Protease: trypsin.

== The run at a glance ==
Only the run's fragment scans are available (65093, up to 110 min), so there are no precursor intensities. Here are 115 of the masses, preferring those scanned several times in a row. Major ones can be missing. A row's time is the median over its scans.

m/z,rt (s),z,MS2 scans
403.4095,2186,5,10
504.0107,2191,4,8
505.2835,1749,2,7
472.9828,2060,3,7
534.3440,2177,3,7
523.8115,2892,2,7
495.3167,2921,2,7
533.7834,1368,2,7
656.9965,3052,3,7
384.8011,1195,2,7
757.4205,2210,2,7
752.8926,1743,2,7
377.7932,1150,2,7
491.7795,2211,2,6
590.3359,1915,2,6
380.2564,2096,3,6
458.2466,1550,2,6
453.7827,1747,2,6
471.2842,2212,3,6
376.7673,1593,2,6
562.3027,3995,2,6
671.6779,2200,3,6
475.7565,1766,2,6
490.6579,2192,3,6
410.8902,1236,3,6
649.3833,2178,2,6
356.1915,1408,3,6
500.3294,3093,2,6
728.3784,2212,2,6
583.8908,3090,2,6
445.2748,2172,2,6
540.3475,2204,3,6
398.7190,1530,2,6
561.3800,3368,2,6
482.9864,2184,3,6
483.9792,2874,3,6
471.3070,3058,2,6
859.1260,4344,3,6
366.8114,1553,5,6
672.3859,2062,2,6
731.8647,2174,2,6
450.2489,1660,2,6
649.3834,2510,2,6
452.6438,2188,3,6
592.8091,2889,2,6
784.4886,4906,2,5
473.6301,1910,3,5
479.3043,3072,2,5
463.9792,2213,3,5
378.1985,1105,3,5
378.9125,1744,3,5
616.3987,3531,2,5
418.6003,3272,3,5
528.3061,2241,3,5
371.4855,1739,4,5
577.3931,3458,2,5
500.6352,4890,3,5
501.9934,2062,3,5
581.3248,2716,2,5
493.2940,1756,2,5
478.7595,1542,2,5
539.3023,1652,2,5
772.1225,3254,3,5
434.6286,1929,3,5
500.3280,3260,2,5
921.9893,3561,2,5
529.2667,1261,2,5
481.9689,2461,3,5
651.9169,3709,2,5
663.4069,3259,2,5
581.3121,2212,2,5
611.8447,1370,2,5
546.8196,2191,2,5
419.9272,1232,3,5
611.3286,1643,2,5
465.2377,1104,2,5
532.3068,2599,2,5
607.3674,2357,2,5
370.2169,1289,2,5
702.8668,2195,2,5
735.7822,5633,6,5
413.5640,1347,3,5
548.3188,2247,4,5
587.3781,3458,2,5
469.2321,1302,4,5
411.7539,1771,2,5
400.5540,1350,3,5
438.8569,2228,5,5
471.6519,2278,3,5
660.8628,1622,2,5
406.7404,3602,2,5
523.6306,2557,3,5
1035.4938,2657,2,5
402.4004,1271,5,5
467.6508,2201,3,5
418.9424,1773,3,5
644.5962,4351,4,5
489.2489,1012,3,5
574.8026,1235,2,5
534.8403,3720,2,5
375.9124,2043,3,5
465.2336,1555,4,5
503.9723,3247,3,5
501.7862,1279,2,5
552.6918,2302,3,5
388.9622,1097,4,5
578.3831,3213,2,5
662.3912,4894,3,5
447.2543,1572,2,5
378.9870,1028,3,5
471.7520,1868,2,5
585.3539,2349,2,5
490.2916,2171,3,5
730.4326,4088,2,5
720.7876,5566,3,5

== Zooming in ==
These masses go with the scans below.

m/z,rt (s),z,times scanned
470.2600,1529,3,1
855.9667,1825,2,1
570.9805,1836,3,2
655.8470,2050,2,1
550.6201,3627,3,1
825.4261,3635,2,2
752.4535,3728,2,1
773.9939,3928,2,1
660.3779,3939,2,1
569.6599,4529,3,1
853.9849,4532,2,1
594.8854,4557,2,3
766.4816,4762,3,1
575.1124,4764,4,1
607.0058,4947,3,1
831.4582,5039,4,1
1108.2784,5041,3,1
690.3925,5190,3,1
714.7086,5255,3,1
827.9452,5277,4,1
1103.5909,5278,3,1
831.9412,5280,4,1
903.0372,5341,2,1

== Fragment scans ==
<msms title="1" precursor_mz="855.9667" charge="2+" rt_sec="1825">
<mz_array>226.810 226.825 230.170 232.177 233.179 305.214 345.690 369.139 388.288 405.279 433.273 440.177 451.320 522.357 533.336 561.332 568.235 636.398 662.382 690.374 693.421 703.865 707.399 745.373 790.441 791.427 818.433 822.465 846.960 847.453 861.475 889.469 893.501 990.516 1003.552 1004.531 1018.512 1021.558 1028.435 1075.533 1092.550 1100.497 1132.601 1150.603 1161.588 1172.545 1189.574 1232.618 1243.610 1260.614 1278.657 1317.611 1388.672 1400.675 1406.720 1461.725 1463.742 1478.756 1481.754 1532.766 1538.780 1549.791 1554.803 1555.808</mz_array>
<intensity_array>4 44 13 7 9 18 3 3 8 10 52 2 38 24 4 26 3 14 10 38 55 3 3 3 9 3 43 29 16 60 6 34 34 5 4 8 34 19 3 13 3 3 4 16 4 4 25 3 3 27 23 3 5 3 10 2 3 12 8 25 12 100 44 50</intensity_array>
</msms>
Shortlist:
1) [TMTpro]-QQEQAEGNAK[TMTpro] | 0.99
Fragment annotation: 451.32 -> y1, 522.36 -> y2, 636.40 -> y3, 693.42 -> y4, 822.47 -> y5, 893.50 -> y6, 1021.56 -> y7, 1150.60 -> y8, 1278.66 -> y9, 433.27 -> b1, 561.33 -> b2, 690.37 -> b3, 818.43 -> b4, 889.47 -> b5, 1018.51 -> b6, 1075.53 -> b7, 1189.57 -> b8, 1260.61 -> b9, 1003.55 -> y7-H2O, 1004.53 -> y7-NH3, 1132.60 -> y8-H2O, 1172.55 -> b8-NH3, 405.28 -> a1, 533.34 -> a2, 662.38 -> a3, 790.44 -> a4, 861.48 -> a5, 990.52 -> a6, 1161.59 -> a8, 1232.62 -> a9, 846.96 -> p-H2O^2, 847.45 -> p-NH3^2, 305.21 -> whole tag

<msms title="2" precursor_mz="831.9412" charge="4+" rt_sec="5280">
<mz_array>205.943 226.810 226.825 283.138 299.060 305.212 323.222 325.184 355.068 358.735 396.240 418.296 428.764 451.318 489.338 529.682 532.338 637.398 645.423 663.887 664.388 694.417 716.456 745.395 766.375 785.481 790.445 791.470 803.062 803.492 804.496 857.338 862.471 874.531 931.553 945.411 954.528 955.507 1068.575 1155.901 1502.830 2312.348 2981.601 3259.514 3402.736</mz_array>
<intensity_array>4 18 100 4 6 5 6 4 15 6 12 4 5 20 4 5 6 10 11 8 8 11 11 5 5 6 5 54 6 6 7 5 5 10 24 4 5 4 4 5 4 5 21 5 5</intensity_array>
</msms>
Shortlist:
1) [TMTpro]-GIGLASAGPLNAETGTLM[Oxidation]NPANYPGWK[TMTpro] | 0.90
Fragment annotation: 451.32 -> y1, 637.40 -> y2, 694.42 -> y3, 791.47 -> y4, 396.24 -> y4^2, 954.53 -> y5, 1068.58 -> y6, 532.34 -> b3, 645.42 -> b4, 716.46 -> b5, 803.49 -> b6, 874.53 -> b7, 931.55 -> b8, 785.48 -> b6-H2O, 283.14 -> NPA internal, 325.18 -> PLN internal, 305.21 -> whole tag

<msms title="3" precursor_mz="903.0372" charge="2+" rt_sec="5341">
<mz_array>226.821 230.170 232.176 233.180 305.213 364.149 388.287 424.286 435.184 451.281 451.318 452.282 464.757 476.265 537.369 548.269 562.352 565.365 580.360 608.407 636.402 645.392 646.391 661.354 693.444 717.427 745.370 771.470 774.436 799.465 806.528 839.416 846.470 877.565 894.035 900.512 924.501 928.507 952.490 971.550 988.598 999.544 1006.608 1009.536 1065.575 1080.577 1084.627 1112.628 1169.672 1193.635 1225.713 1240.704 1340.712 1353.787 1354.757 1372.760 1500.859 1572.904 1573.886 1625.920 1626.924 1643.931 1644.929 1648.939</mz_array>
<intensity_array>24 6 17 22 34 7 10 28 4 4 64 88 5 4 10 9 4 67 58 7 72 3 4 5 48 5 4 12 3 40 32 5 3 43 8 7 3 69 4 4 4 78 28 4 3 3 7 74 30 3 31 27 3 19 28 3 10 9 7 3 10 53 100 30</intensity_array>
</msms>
Shortlist:
1) [TMTpro]-FLAYEALLEK[TMTpro] | 0.99
Fragment annotation: 451.32 -> y1, 580.36 -> y2, 693.44 -> y3, 806.53 -> y4, 877.57 -> y5, 1006.61 -> y6, 1169.67 -> y7, 1240.70 -> y8, 1353.79 -> y9, 452.28 -> b1, 565.37 -> b2, 636.40 -> b3, 799.47 -> b4, 928.51 -> b5, 999.54 -> b6, 1112.63 -> b7, 1225.71 -> b8, 1354.76 -> b9, 562.35 -> y2-H2O, 988.60 -> y6-H2O, 424.29 -> a1, 537.37 -> a2, 608.41 -> a3, 771.47 -> a4, 900.51 -> a5, 971.55 -> a6, 1084.63 -> a7, 894.04 -> p-H2O^2, 364.15 -> AYE internal, 435.18 -> AYEA internal, 305.21 -> whole tag

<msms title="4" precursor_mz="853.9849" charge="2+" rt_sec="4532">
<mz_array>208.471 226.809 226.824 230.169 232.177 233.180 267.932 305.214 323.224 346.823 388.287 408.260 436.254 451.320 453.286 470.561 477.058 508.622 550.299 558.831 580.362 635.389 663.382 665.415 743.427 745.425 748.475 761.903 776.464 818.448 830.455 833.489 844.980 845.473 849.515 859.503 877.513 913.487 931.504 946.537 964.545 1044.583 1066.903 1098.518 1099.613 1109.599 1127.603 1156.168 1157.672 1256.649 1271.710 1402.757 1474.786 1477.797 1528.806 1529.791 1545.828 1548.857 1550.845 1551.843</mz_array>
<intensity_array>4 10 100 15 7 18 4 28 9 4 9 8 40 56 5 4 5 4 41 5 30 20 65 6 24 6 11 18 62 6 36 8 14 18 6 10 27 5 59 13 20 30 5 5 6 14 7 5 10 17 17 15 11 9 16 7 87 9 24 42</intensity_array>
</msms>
Shortlist:
1) [TMTpro]-MNLLTSYEK[TMTpro] | 0.99
Fragment annotation: 451.32 -> y1, 580.36 -> y2, 743.43 -> y3, 830.46 -> y4, 931.50 -> y5, 1044.58 -> y6, 1157.67 -> y7, 1271.71 -> y8, 436.25 -> b1, 550.30 -> b2, 663.38 -> b3, 776.46 -> b4, 877.51 -> b5, 964.55 -> b6, 1127.60 -> b7, 1256.65 -> b8, 913.49 -> y5-H2O, 859.50 -> b5-H2O, 946.54 -> b6-H2O, 1109.60 -> b7-H2O, 408.26 -> a1, 635.39 -> a3, 748.48 -> a4, 849.52 -> a5, 1099.61 -> a7, 844.98 -> p-H2O^2, 845.47 -> p-NH3^2, 305.21 -> whole tag

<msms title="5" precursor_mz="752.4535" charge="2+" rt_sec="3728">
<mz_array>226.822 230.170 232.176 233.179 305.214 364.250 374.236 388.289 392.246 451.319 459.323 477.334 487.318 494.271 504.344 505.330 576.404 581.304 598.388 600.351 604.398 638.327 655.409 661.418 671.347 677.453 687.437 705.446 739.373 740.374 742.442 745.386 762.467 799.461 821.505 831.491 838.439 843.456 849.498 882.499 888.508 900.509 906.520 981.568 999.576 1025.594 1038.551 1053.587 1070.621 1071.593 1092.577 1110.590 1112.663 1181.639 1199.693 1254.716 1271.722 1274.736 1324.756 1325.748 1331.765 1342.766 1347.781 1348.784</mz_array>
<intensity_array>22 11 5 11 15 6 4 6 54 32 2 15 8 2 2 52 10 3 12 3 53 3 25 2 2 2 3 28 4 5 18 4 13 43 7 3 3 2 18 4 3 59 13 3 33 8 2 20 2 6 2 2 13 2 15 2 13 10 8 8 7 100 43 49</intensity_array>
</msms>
Shortlist:
1) [TMTpro]-SIVTGSGFK[TMTpro] | 0.99
Fragment annotation: 451.32 -> y1, 598.39 -> y2, 655.41 -> y3, 742.44 -> y4, 799.46 -> y5, 900.51 -> y6, 999.58 -> y7, 1112.66 -> y8, 392.25 -> b1, 505.33 -> b2, 604.40 -> b3, 705.45 -> b4, 762.47 -> b5, 849.50 -> b6, 906.52 -> b7, 1053.59 -> b8, 882.50 -> y6-H2O, 981.57 -> y7-H2O, 487.32 -> b2-H2O, 687.44 -> b4-H2O, 831.49 -> b6-H2O, 888.51 -> b7-H2O, 364.25 -> a1, 477.33 -> a2, 576.40 -> a3, 677.45 -> a4, 821.51 -> a6, 1025.59 -> a8, 305.21 -> whole tag

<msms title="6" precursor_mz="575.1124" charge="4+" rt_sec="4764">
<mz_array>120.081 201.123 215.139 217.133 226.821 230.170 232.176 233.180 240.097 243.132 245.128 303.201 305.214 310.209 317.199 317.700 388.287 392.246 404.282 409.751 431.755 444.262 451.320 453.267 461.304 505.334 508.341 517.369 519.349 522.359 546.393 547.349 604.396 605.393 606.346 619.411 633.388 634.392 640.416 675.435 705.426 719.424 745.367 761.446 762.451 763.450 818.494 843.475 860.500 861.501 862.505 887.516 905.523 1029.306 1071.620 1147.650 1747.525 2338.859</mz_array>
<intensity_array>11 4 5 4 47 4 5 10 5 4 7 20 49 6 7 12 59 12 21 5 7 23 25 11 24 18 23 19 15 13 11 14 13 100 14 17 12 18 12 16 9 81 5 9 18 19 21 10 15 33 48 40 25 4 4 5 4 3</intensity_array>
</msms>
Shortlist:
1) [TMTpro]-VLSDVSLELK[TMTpro]PGK[TMTpro] | 0.99
Fragment annotation: 451.32 -> y1, 508.34 -> y2, 605.39 -> y3, 303.20 -> y3^2, 519.35 -> y4^2, 640.42 -> y6^2, 404.28 -> b1, 517.37 -> b2, 604.40 -> b3, 719.42 -> b4, 818.49 -> b5, 905.52 -> b6, 1147.65 -> b8, 887.52 -> b6-H2O, 675.44 -> ELK[TMTpro] internal, 305.21 -> whole tag
Probable co-eluting peptide: [TMTpro]-SIQQVPFITLNR, charge 3, m/z 574.01; its peaks: 505.33 -> b2, 633.39 -> b3, 761.45 -> b4, 763.45 -> y6, 860.50 -> y7

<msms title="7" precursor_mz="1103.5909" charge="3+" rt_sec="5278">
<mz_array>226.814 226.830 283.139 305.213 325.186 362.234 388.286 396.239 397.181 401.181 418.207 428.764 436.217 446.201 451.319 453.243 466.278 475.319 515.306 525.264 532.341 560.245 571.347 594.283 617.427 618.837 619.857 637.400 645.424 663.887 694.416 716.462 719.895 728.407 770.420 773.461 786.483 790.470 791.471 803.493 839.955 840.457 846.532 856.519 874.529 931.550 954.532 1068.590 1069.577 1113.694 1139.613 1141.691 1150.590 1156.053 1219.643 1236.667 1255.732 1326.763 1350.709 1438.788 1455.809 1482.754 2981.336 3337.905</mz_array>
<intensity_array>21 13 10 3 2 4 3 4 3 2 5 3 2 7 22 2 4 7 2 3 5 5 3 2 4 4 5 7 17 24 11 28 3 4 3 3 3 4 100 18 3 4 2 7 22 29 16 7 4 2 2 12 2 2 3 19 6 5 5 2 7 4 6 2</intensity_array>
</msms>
Relative to scan 2, this peptide measures about 15.98 Da lighter. Shared peaks include that scan's b7, b8, y1, y2, y3, y4, y4^2 and y5.
Shortlist:
1) [TMTpro]-GIGLASAGPLNAETGTLMNPANYPGWK[TMTpro] | 0.99
Fragment annotation: 451.32 -> y1, 637.40 -> y2, 694.42 -> y3, 791.47 -> y4, 396.24 -> y4^2, 954.53 -> y5, 1139.61 -> y7, 1236.67 -> y8, 618.84 -> y8^2, 1350.71 -> y9, 362.23 -> b1, 475.32 -> b2, 532.34 -> b3, 645.42 -> b4, 716.46 -> b5, 803.49 -> b6, 874.53 -> b7, 931.55 -> b8, 1141.69 -> b10, 1255.73 -> b11, 1326.76 -> b12, 1455.81 -> b13, 773.46 -> y4-H2O, 1219.64 -> y8-NH3, 856.52 -> b7-H2O, 1438.79 -> b13-NH3, 617.43 -> a4, 846.53 -> a7, 1113.69 -> a10, 283.14 -> NPA internal, 325.19 -> PLN internal, 397.18 -> NPAN internal, 446.20 -> PANY internal, 525.26 -> PLNAE internal, 305.21 -> whole tag

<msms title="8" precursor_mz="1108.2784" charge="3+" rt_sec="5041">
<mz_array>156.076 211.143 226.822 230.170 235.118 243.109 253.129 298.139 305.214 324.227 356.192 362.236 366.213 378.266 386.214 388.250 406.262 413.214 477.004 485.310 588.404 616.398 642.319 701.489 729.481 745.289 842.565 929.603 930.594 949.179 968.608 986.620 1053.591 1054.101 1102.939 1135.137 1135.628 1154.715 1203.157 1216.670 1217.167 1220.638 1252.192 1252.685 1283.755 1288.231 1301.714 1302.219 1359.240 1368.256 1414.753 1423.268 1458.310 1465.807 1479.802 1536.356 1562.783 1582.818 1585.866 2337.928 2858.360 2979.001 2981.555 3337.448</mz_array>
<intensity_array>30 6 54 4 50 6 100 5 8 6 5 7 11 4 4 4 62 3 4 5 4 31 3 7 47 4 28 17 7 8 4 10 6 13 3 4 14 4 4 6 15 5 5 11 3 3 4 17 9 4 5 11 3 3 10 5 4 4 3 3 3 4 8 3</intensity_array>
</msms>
Shortlist:
1) [TMTpro]-TPLIISGPAESSTDK[TMTpro]YYAVNQIIPH | 0.99
Fragment annotation: 156.08 -> y1, 253.13 -> y2, 366.21 -> y3, 406.26 -> b1, 616.40 -> b3, 729.48 -> b4, 842.57 -> b5, 929.60 -> b6, 986.62 -> b7, 1154.72 -> b9, 1283.76 -> b10, 1053.59 -> b15^2, 1135.14 -> b16^2, 1216.67 -> b17^2, 1252.19 -> b18^2, 1301.71 -> b19^2, 235.12 -> y2-H2O, 485.31 -> b2-H2O, 968.61 -> b7-H2O, 378.27 -> a1, 588.40 -> a3, 701.49 -> a4, 211.14 -> PL internal, 243.11 -> NQ internal, 298.14 -> PAE internal, 324.23 -> PLI internal, 356.19 -> NQI internal, 413.21 -> AVNQ internal, 305.21 -> whole tag, 1054.10 -> b15^2 M+1, 1217.17 -> b17^2 M+1, 1252.69 -> b18^2 M+1

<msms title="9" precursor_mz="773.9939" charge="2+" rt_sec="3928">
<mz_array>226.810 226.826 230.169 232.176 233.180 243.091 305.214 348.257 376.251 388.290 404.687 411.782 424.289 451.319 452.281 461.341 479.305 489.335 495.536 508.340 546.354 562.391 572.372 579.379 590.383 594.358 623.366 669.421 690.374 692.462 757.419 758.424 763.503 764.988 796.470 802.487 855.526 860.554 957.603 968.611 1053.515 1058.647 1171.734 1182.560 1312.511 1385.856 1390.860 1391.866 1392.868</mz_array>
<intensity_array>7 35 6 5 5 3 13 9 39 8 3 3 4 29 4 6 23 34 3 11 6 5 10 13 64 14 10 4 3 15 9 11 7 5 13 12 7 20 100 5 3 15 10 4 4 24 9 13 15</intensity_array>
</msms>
Shortlist:
1) [TMTpro]-ALTPPALQK[TMTpro] | 0.99
Fragment annotation: 451.32 -> y1, 579.38 -> y2, 692.46 -> y3, 763.50 -> y4, 860.55 -> y5, 957.60 -> y6, 479.31 -> y6^2, 1058.65 -> y7, 1171.73 -> y8, 376.25 -> b1, 489.34 -> b2, 590.38 -> b3, 855.53 -> b6, 968.61 -> b7, 572.37 -> b3-H2O, 669.42 -> b4-H2O, 348.26 -> a1, 461.34 -> a2, 562.39 -> a3, 764.99 -> p-H2O^2, 305.21 -> whole tag

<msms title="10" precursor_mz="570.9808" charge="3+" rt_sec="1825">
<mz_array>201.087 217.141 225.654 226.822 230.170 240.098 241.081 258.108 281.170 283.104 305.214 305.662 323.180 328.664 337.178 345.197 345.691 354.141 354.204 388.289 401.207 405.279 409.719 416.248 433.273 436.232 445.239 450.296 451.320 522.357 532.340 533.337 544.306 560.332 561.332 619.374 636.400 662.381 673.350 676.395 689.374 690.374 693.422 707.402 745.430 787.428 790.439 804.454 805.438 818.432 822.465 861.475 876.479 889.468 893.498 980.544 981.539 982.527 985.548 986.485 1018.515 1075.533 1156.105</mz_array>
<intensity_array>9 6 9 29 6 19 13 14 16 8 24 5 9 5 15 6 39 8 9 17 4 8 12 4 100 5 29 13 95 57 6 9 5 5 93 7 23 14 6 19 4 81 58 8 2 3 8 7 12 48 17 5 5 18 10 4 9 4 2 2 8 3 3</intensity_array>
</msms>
The same neutral mass as scan 1, at another charge and at about the same time. Shared peaks include that scan's b6, b7, y1, y2, y3, y4, y5 and y6.
Shortlist:
1) [TMTpro]-QQEQAEGNAK[TMTpro] | 0.99
Fragment annotation: 451.32 -> y1, 522.36 -> y2, 636.40 -> y3, 693.42 -> y4, 822.47 -> y5, 893.50 -> y6, 433.27 -> b1, 561.33 -> b2, 690.37 -> b3, 818.43 -> b4, 889.47 -> b5, 1018.52 -> b6, 1075.53 -> b7, 619.37 -> y3-NH3, 676.40 -> y4-NH3, 804.45 -> y5-H2O, 805.44 -> y5-NH3, 876.48 -> y6-NH3, 544.31 -> b2-NH3, 673.35 -> b3-NH3, 405.28 -> a1, 533.34 -> a2, 662.38 -> a3, 790.44 -> a4, 861.48 -> a5, 201.09 -> AE internal, 240.10 -> QE-H2O internal, 258.11 -> QE internal, 305.21 -> whole tag

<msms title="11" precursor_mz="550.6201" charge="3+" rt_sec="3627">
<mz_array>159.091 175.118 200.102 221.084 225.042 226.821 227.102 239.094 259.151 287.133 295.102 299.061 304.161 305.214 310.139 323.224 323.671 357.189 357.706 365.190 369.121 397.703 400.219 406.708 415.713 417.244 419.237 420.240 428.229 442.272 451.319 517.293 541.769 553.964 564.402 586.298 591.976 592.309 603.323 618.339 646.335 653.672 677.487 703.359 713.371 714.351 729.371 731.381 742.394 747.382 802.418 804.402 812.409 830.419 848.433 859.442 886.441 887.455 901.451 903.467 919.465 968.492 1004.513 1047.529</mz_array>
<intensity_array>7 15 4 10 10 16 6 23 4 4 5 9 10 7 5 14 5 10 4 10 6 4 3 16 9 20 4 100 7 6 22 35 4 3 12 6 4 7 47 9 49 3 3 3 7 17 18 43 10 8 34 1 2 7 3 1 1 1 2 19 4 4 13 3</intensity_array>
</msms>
Shortlist:
1) [TMTpro]-DPETTAQWIER | 0.99
Fragment annotation: 175.12 -> y1, 304.16 -> y2, 417.24 -> y3, 603.32 -> y4, 731.38 -> y5, 802.42 -> y6, 903.47 -> y7, 1004.51 -> y8, 420.24 -> b1, 517.29 -> b2, 646.34 -> b3, 747.38 -> b4, 848.43 -> b5, 919.47 -> b6, 1047.53 -> b7, 287.13 -> y2-NH3, 400.22 -> y3-NH3, 586.30 -> y4-NH3, 713.37 -> y5-H2O, 714.35 -> y5-NH3, 357.19 -> y5-H2O^2, 886.44 -> y7-NH3, 729.37 -> b4-H2O, 830.42 -> b5-H2O, 901.45 -> b6-H2O, 618.34 -> a3, 200.10 -> AQ internal, 227.10 -> PE internal, 428.23 -> QWI internal, 159.09 -> imm. W, 305.21 -> whole tag

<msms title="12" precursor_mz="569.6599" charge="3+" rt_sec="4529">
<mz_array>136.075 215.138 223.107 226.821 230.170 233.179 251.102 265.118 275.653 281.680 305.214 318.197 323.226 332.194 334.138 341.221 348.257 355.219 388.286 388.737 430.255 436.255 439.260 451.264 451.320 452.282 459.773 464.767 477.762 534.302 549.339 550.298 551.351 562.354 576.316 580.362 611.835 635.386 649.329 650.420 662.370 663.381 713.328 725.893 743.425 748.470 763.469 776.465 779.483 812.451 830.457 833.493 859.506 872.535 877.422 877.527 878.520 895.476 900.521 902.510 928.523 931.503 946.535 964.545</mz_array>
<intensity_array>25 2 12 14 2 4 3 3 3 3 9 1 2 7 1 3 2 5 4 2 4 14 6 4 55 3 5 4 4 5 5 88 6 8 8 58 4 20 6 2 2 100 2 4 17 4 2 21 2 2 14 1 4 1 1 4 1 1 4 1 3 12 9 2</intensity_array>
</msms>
Same neutral mass as scan 4, at another charge and at about the same time. The peaks in common include scan 4's b3, b4, b6, y1, y2, y3, y4 and y5.
Shortlist:
1) [TMTpro]-MNLLTSYEK[TMTpro] | 0.99
Fragment annotation: 451.32 -> y1, 580.36 -> y2, 743.43 -> y3, 830.46 -> y4, 931.50 -> y5, 436.26 -> b1, 550.30 -> b2, 663.38 -> b3, 776.47 -> b4, 964.55 -> b6, 562.35 -> y2-H2O, 281.68 -> y2-H2O^2, 812.45 -> y4-H2O, 859.51 -> b5-H2O, 946.54 -> b6-H2O, 635.39 -> a3, 748.47 -> a4, 215.14 -> LT internal, 223.11 -> SY-CO internal, 251.10 -> SY internal, 136.08 -> imm. Y, 305.21 -> whole tag

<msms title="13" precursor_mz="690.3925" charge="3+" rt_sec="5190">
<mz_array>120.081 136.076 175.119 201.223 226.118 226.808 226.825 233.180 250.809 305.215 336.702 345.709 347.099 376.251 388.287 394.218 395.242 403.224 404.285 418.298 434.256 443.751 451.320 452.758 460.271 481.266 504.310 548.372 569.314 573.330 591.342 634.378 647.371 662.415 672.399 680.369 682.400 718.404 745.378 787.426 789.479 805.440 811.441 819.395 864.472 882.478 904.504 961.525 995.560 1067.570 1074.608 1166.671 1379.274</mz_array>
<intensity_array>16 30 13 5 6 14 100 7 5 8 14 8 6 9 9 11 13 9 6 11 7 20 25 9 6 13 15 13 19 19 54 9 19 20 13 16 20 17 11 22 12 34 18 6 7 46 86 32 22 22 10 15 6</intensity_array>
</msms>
Shortlist:
1) [TMTpro]-LDGGASVGLLAELSGLHR | 0.99
Fragment annotation: 175.12 -> y1, 569.31 -> y5, 682.40 -> y6, 811.44 -> y7, 882.48 -> y8, 995.56 -> y9, 418.30 -> b1, 647.37 -> b4, 718.40 -> b5, 805.44 -> b6, 904.50 -> b7, 961.53 -> b8, 1074.61 -> b9, 864.47 -> y8-H2O, 787.43 -> b6-H2O, 305.22 -> whole tag

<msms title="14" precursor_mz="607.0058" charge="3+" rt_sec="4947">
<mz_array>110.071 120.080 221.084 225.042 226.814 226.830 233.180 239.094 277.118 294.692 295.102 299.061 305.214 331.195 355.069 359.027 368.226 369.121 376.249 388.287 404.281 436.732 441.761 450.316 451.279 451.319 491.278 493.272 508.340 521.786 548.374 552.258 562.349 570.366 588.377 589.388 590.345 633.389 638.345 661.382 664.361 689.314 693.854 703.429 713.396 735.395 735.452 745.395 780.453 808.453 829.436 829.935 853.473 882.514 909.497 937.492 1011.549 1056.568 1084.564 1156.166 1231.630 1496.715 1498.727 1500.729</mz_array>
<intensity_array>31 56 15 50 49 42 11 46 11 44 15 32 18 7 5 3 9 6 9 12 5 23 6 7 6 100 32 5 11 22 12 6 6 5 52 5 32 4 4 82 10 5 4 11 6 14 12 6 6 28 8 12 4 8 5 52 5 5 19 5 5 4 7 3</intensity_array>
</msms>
Shortlist:
1) [TMTpro]-ADVAFEFFHK[TMTpro] | 0.99
Fragment annotation: 451.32 -> y1, 588.38 -> y2, 294.69 -> y2^2, 735.45 -> y3, 368.23 -> y3^2, 882.51 -> y4, 441.76 -> y4^2, 1011.55 -> y5, 376.25 -> b1, 491.28 -> b2, 590.35 -> b3, 661.38 -> b4, 808.45 -> b5, 937.49 -> b6, 1084.56 -> b7, 1231.63 -> b8, 570.37 -> y2-H2O, 562.35 -> a3, 633.39 -> a4, 780.45 -> a5, 909.50 -> a6, 1056.57 -> a7, 277.12 -> FE internal, 110.07 -> imm. H, 120.08 -> imm. F, 305.21 -> whole tag

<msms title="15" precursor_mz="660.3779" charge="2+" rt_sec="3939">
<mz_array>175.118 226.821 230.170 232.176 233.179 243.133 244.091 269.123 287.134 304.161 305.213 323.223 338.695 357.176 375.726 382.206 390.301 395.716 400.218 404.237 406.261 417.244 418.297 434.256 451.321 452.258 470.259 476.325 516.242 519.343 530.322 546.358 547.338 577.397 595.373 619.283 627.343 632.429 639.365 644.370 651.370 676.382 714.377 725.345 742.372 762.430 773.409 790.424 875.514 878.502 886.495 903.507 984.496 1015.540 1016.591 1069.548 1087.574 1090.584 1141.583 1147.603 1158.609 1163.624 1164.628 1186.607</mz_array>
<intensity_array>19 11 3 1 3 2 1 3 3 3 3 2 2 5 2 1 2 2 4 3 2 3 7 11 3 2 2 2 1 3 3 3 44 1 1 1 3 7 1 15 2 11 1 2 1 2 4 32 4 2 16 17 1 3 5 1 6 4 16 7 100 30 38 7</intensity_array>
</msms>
Shortlist:
1) [TMTpro]-ELENIIER | 0.50
2) [TMTpro]-ELENLIER | 0.50
Leucine and isoleucine cannot be told apart here.
Fragment annotation, taking the likeliest candidate: 175.12 -> y1, 304.16 -> y2, 417.24 -> y3, 530.32 -> y4, 644.37 -> y5, 773.41 -> y6, 886.50 -> y7, 434.26 -> b1, 547.34 -> b2, 676.38 -> b3, 790.42 -> b4, 903.51 -> b5, 1016.59 -> b6, 287.13 -> y2-NH3, 400.22 -> y3-NH3, 627.34 -> y5-NH3, 406.26 -> a1, 519.34 -> a2, 762.43 -> a4, 875.51 -> a5, 651.37 -> p-H2O^2, 357.18 -> LEN internal, 470.26 -> LENI internal, 305.21 -> whole tag

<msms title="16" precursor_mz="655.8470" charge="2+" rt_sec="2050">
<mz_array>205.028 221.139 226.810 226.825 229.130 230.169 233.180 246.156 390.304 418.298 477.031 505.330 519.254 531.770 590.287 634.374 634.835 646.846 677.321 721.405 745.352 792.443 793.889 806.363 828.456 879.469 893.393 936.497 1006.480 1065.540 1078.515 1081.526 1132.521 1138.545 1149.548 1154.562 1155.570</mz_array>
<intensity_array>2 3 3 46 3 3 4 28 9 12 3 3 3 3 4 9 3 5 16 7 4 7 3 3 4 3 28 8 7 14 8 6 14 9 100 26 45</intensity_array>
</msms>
Shortlist:
1) [TMTpro]-ISESASGEAR | 0.99
Fragment annotation: 246.16 -> y2, 519.25 -> y5, 590.29 -> y6, 677.32 -> y7, 806.36 -> y8, 893.39 -> y9, 418.30 -> b1, 505.33 -> b2, 634.37 -> b3, 721.41 -> b4, 792.44 -> b5, 879.47 -> b6, 936.50 -> b7, 1065.54 -> b8, 229.13 -> y2-NH3, 390.30 -> a1, 646.85 -> p-H2O^2

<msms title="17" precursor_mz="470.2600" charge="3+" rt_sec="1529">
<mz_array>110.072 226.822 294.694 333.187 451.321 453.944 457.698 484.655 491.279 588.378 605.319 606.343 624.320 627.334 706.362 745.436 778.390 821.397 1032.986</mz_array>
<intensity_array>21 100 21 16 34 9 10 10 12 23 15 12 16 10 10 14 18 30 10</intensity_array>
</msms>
Shortlist:
1) [TMTpro]-GENTDHK[TMTpro] | 0.99
Fragment annotation: 451.32 -> y1, 588.38 -> y2, 294.69 -> y2^2, 491.28 -> b2, 605.32 -> b3, 706.36 -> b4, 821.40 -> b5, 110.07 -> imm. H

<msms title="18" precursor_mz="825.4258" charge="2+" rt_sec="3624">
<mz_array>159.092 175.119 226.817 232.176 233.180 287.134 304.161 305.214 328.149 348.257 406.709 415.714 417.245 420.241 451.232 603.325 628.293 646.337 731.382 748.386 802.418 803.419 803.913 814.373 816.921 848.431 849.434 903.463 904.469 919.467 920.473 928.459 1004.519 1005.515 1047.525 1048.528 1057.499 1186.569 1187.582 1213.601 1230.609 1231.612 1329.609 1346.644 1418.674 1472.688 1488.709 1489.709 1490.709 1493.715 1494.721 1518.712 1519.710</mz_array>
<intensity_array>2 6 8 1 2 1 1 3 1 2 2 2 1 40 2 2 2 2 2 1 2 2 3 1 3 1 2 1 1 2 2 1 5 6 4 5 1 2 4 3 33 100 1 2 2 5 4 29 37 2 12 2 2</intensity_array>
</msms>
The same neutral mass as scan 11, at another charge and at about the same time. Recurring here: that scan's y1, y2, y3, y4, y5, y6, y7 and y8.
Shortlist:
1) [TMTpro]-DPETTAQWIER | 0.99
Fragment annotation: 175.12 -> y1, 304.16 -> y2, 417.25 -> y3, 603.33 -> y4, 731.38 -> y5, 802.42 -> y6, 903.46 -> y7, 1004.52 -> y8, 1230.61 -> y10, 420.24 -> b1, 646.34 -> b3, 848.43 -> b5, 919.47 -> b6, 1047.53 -> b7, 287.13 -> y2-NH3, 328.15 -> PET internal, 628.29 -> PETTAQ internal, 159.09 -> imm. W, 305.21 -> whole tag, 920.47 -> b6 M+1, 1005.52 -> y8 M+1, 1048.53 -> b7 M+1

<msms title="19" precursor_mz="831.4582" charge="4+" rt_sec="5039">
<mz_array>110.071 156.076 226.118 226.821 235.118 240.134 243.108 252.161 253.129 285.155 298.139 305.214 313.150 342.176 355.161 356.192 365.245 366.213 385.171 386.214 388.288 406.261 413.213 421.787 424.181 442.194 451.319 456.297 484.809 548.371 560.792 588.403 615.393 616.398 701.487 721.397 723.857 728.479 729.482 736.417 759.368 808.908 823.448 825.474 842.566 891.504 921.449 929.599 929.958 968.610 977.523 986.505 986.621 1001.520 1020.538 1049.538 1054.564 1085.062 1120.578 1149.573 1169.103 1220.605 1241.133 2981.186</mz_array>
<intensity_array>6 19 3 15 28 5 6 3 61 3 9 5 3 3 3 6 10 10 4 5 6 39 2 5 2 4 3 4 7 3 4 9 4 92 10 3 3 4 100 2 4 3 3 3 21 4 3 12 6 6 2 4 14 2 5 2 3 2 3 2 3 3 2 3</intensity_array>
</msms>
The same neutral mass as scan 8, at another charge and at about the same time. Recurring here: scan 8's b3, b4, b5, b6, b7, y1, y2 and y3.
Shortlist:
1) [TMTpro]-TPLIISGPAESSTDK[TMTpro]YYAVNQIIPH | 0.99
Fragment annotation: 156.08 -> y1, 253.13 -> y2, 366.21 -> y3, 721.40 -> y6, 891.50 -> y8, 1054.56 -> y9, 825.47 -> y11^2, 1020.54 -> y15^2, 1085.06 -> y16^2, 1120.58 -> y17^2, 1169.10 -> y18^2, 1241.13 -> y20^2, 406.26 -> b1, 616.40 -> b3, 729.48 -> b4, 842.57 -> b5, 929.60 -> b6, 986.62 -> b7, 235.12 -> y2-H2O, 968.61 -> b7-H2O, 588.40 -> a3, 701.49 -> a4, 226.12 -> GPA internal, 243.11 -> NQ internal, 285.16 -> AVN internal, 298.14 -> PAE internal, 313.15 -> SGPA internal, 342.18 -> VNQ internal, 355.16 -> GPAE internal, 356.19 -> NQI internal, 385.17 -> PAES internal, 413.21 -> AVNQ internal, 736.42 -> STDK[TMTpro] internal, 110.07 -> imm. H, 305.21 -> whole tag

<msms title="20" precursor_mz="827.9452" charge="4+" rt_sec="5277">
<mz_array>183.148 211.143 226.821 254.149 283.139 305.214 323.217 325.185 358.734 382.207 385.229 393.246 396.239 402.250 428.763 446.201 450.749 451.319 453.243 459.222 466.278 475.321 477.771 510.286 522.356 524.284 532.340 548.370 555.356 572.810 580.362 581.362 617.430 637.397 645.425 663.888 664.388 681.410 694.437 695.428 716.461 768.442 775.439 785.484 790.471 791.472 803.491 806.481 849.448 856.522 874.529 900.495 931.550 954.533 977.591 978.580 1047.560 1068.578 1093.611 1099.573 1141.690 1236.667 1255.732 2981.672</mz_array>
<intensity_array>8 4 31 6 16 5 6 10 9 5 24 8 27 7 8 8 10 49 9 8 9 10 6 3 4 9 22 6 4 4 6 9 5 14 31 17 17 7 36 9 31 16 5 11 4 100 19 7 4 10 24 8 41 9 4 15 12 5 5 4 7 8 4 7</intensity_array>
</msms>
Same neutral mass as scan 7, at another charge and at about the same time. Recurring here: that scan's b10, b11, y1, y2, y4, y4^2, y5 and y8.
Shortlist:
1) [TMTpro]-GIGLASAGPLNAETGTLMNPANYPGWK[TMTpro] | 0.99
Fragment annotation: 451.32 -> y1, 637.40 -> y2, 791.47 -> y4, 396.24 -> y4^2, 954.53 -> y5, 477.77 -> y5^2, 1068.58 -> y6, 1236.67 -> y8, 475.32 -> b2, 532.34 -> b3, 645.43 -> b4, 716.46 -> b5, 803.49 -> b6, 874.53 -> b7, 931.55 -> b8, 1141.69 -> b10, 1255.73 -> b11, 785.48 -> b6-H2O, 856.52 -> b7-H2O, 617.43 -> a4, 183.15 -> PL-CO internal, 211.14 -> PL internal, 283.14 -> NPA internal, 325.19 -> PLN internal, 382.21 -> GPLN internal, 446.20 -> PANY internal, 305.21 -> whole tag

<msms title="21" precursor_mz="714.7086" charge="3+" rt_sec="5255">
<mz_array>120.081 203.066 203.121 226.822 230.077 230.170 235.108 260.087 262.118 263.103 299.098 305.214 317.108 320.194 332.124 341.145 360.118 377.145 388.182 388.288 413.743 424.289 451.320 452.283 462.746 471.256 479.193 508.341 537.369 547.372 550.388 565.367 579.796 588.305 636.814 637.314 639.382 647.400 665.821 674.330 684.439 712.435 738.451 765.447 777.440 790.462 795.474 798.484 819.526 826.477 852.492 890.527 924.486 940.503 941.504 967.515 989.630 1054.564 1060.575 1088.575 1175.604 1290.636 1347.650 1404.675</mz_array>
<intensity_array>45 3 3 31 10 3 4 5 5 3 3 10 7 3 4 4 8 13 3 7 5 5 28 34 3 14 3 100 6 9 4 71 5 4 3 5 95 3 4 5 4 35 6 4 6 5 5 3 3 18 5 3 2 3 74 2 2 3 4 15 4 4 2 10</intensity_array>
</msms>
Shortlist:
1) [TMTpro]-FIFNDFSDGGVMGK[TMTpro] | 0.99
Fragment annotation: 451.32 -> y1, 508.34 -> y2, 639.38 -> y3, 320.19 -> y3^2, 738.45 -> y4, 795.47 -> y5, 852.49 -> y6, 967.52 -> y7, 452.28 -> b1, 565.37 -> b2, 712.44 -> b3, 826.48 -> b4, 941.50 -> b5, 1088.58 -> b6, 1175.60 -> b7, 1290.64 -> b8, 1347.65 -> b9, 1404.68 -> b10, 924.49 -> b5-NH3, 424.29 -> a1, 537.37 -> a2, 684.44 -> a3, 798.48 -> a4, 1060.58 -> a6, 203.07 -> SD internal, 230.08 -> ND internal, 235.11 -> FS internal, 260.09 -> SDG internal, 262.12 -> FN internal, 263.10 -> DF internal, 317.11 -> SDGG internal, 377.15 -> FND internal, 120.08 -> imm. F, 305.21 -> whole tag

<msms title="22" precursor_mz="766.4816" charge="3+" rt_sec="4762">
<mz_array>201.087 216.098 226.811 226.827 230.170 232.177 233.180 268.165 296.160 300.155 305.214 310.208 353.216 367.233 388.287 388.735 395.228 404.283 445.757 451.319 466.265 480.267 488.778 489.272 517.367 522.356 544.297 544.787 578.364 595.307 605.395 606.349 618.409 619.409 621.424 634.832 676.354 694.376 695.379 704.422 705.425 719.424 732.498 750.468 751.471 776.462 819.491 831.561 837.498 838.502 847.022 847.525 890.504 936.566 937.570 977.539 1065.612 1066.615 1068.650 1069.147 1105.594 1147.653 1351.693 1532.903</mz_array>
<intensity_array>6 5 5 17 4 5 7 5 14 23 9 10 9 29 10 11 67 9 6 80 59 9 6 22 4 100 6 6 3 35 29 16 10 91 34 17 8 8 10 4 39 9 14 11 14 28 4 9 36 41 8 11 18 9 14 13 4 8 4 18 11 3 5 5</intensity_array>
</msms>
Same neutral mass as scan 6, at another charge and at about the same time. Shared peaks include scan 6's b1, b2, b4, b8, y1 and y3.
Shortlist:
1) [TMTpro]-VLSDVSLELK[TMTpro]PGK[TMTpro] | 0.99
Fragment annotation: 451.32 -> y1, 605.40 -> y3, 847.53 -> y10^2, 404.28 -> b1, 517.37 -> b2, 719.42 -> b4, 1147.65 -> b8, 847.02 -> b10^2, 838.50 -> b10-NH3^2, 305.21 -> whole tag
Probable co-eluting peptide: [TMTpro]-GPFVANSQYTVVIPAK[TMTpro], charge 3, m/z 767.12; its peaks: 522.36 -> y2, 619.41 -> y3, 705.43 -> b4, 732.50 -> y4, 776.46 -> b5, 831.56 -> y5, 890.50 -> b6, 977.54 -> b7, 1105.59 -> b8

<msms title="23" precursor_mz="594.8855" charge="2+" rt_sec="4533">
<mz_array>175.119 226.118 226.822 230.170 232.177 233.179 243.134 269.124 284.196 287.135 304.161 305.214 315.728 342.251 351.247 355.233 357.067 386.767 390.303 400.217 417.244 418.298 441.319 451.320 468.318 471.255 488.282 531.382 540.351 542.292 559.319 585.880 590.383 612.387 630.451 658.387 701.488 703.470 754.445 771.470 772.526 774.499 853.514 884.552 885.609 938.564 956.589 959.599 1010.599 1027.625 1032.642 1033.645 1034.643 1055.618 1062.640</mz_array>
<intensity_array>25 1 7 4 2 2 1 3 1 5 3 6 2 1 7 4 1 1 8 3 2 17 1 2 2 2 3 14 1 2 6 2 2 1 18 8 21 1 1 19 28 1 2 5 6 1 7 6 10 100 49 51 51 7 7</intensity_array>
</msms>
Shortlist:
1) [TMTpro]-ILVAAIER | 0.99
Fragment annotation: 175.12 -> y1, 304.16 -> y2, 417.24 -> y3, 488.28 -> y4, 559.32 -> y5, 658.39 -> y6, 771.47 -> y7, 418.30 -> b1, 531.38 -> b2, 630.45 -> b3, 701.49 -> b4, 772.53 -> b5, 885.61 -> b6, 287.14 -> y2-NH3, 400.22 -> y3-NH3, 471.26 -> y4-NH3, 542.29 -> y5-NH3, 754.45 -> y7-NH3, 390.30 -> a1, 585.88 -> p-H2O^2, 284.20 -> LVA internal, 355.23 -> LVAA internal, 305.21 -> whole tag

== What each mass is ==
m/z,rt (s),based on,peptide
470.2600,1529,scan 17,[TMTpro]-GENTDHK[TMTpro]
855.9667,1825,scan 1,[TMTpro]-QQEQAEGNAK[TMTpro]
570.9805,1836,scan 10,[TMTpro]-QQEQAEGNAK[TMTpro]
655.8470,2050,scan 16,[TMTpro]-ISESASGEAR
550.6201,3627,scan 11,[TMTpro]-DPETTAQWIER
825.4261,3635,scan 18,[TMTpro]-DPETTAQWIER
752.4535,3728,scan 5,[TMTpro]-SIVTGSGFK[TMTpro]
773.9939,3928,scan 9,[TMTpro]-ALTPPALQK[TMTpro]
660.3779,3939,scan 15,[TMTpro]-ELENIIER (I or L uncertain)
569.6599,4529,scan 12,[TMTpro]-MNLLTSYEK[TMTpro]
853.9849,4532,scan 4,[TMTpro]-MNLLTSYEK[TMTpro]
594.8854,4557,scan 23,[TMTpro]-ILVAAIER
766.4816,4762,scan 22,[TMTpro]-VLSDVSLELK[TMTpro]PGK[TMTpro]
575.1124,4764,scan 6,[TMTpro]-VLSDVSLELK[TMTpro]PGK[TMTpro]
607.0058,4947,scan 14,[TMTpro]-ADVAFEFFHK[TMTpro]
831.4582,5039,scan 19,[TMTpro]-TPLIISGPAESSTDK[TMTpro]YYAVNQIIPH
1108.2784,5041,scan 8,[TMTpro]-TPLIISGPAESSTDK[TMTpro]YYAVNQIIPH
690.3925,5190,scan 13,[TMTpro]-LDGGASVGLLAELSGLHR
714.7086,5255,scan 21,[TMTpro]-FIFNDFSDGGVMGK[TMTpro]
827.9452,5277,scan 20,[TMTpro]-GIGLASAGPLNAETGTLMNPANYPGWK[TMTpro]
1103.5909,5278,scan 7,[TMTpro]-GIGLASAGPLNAETGTLMNPANYPGWK[TMTpro]
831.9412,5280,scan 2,[TMTpro]-GIGLASAGPLNAETGTLM[Oxidation]NPANYPGWK[TMTpro]
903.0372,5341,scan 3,[TMTpro]-FLAYEALLEK[TMTpro]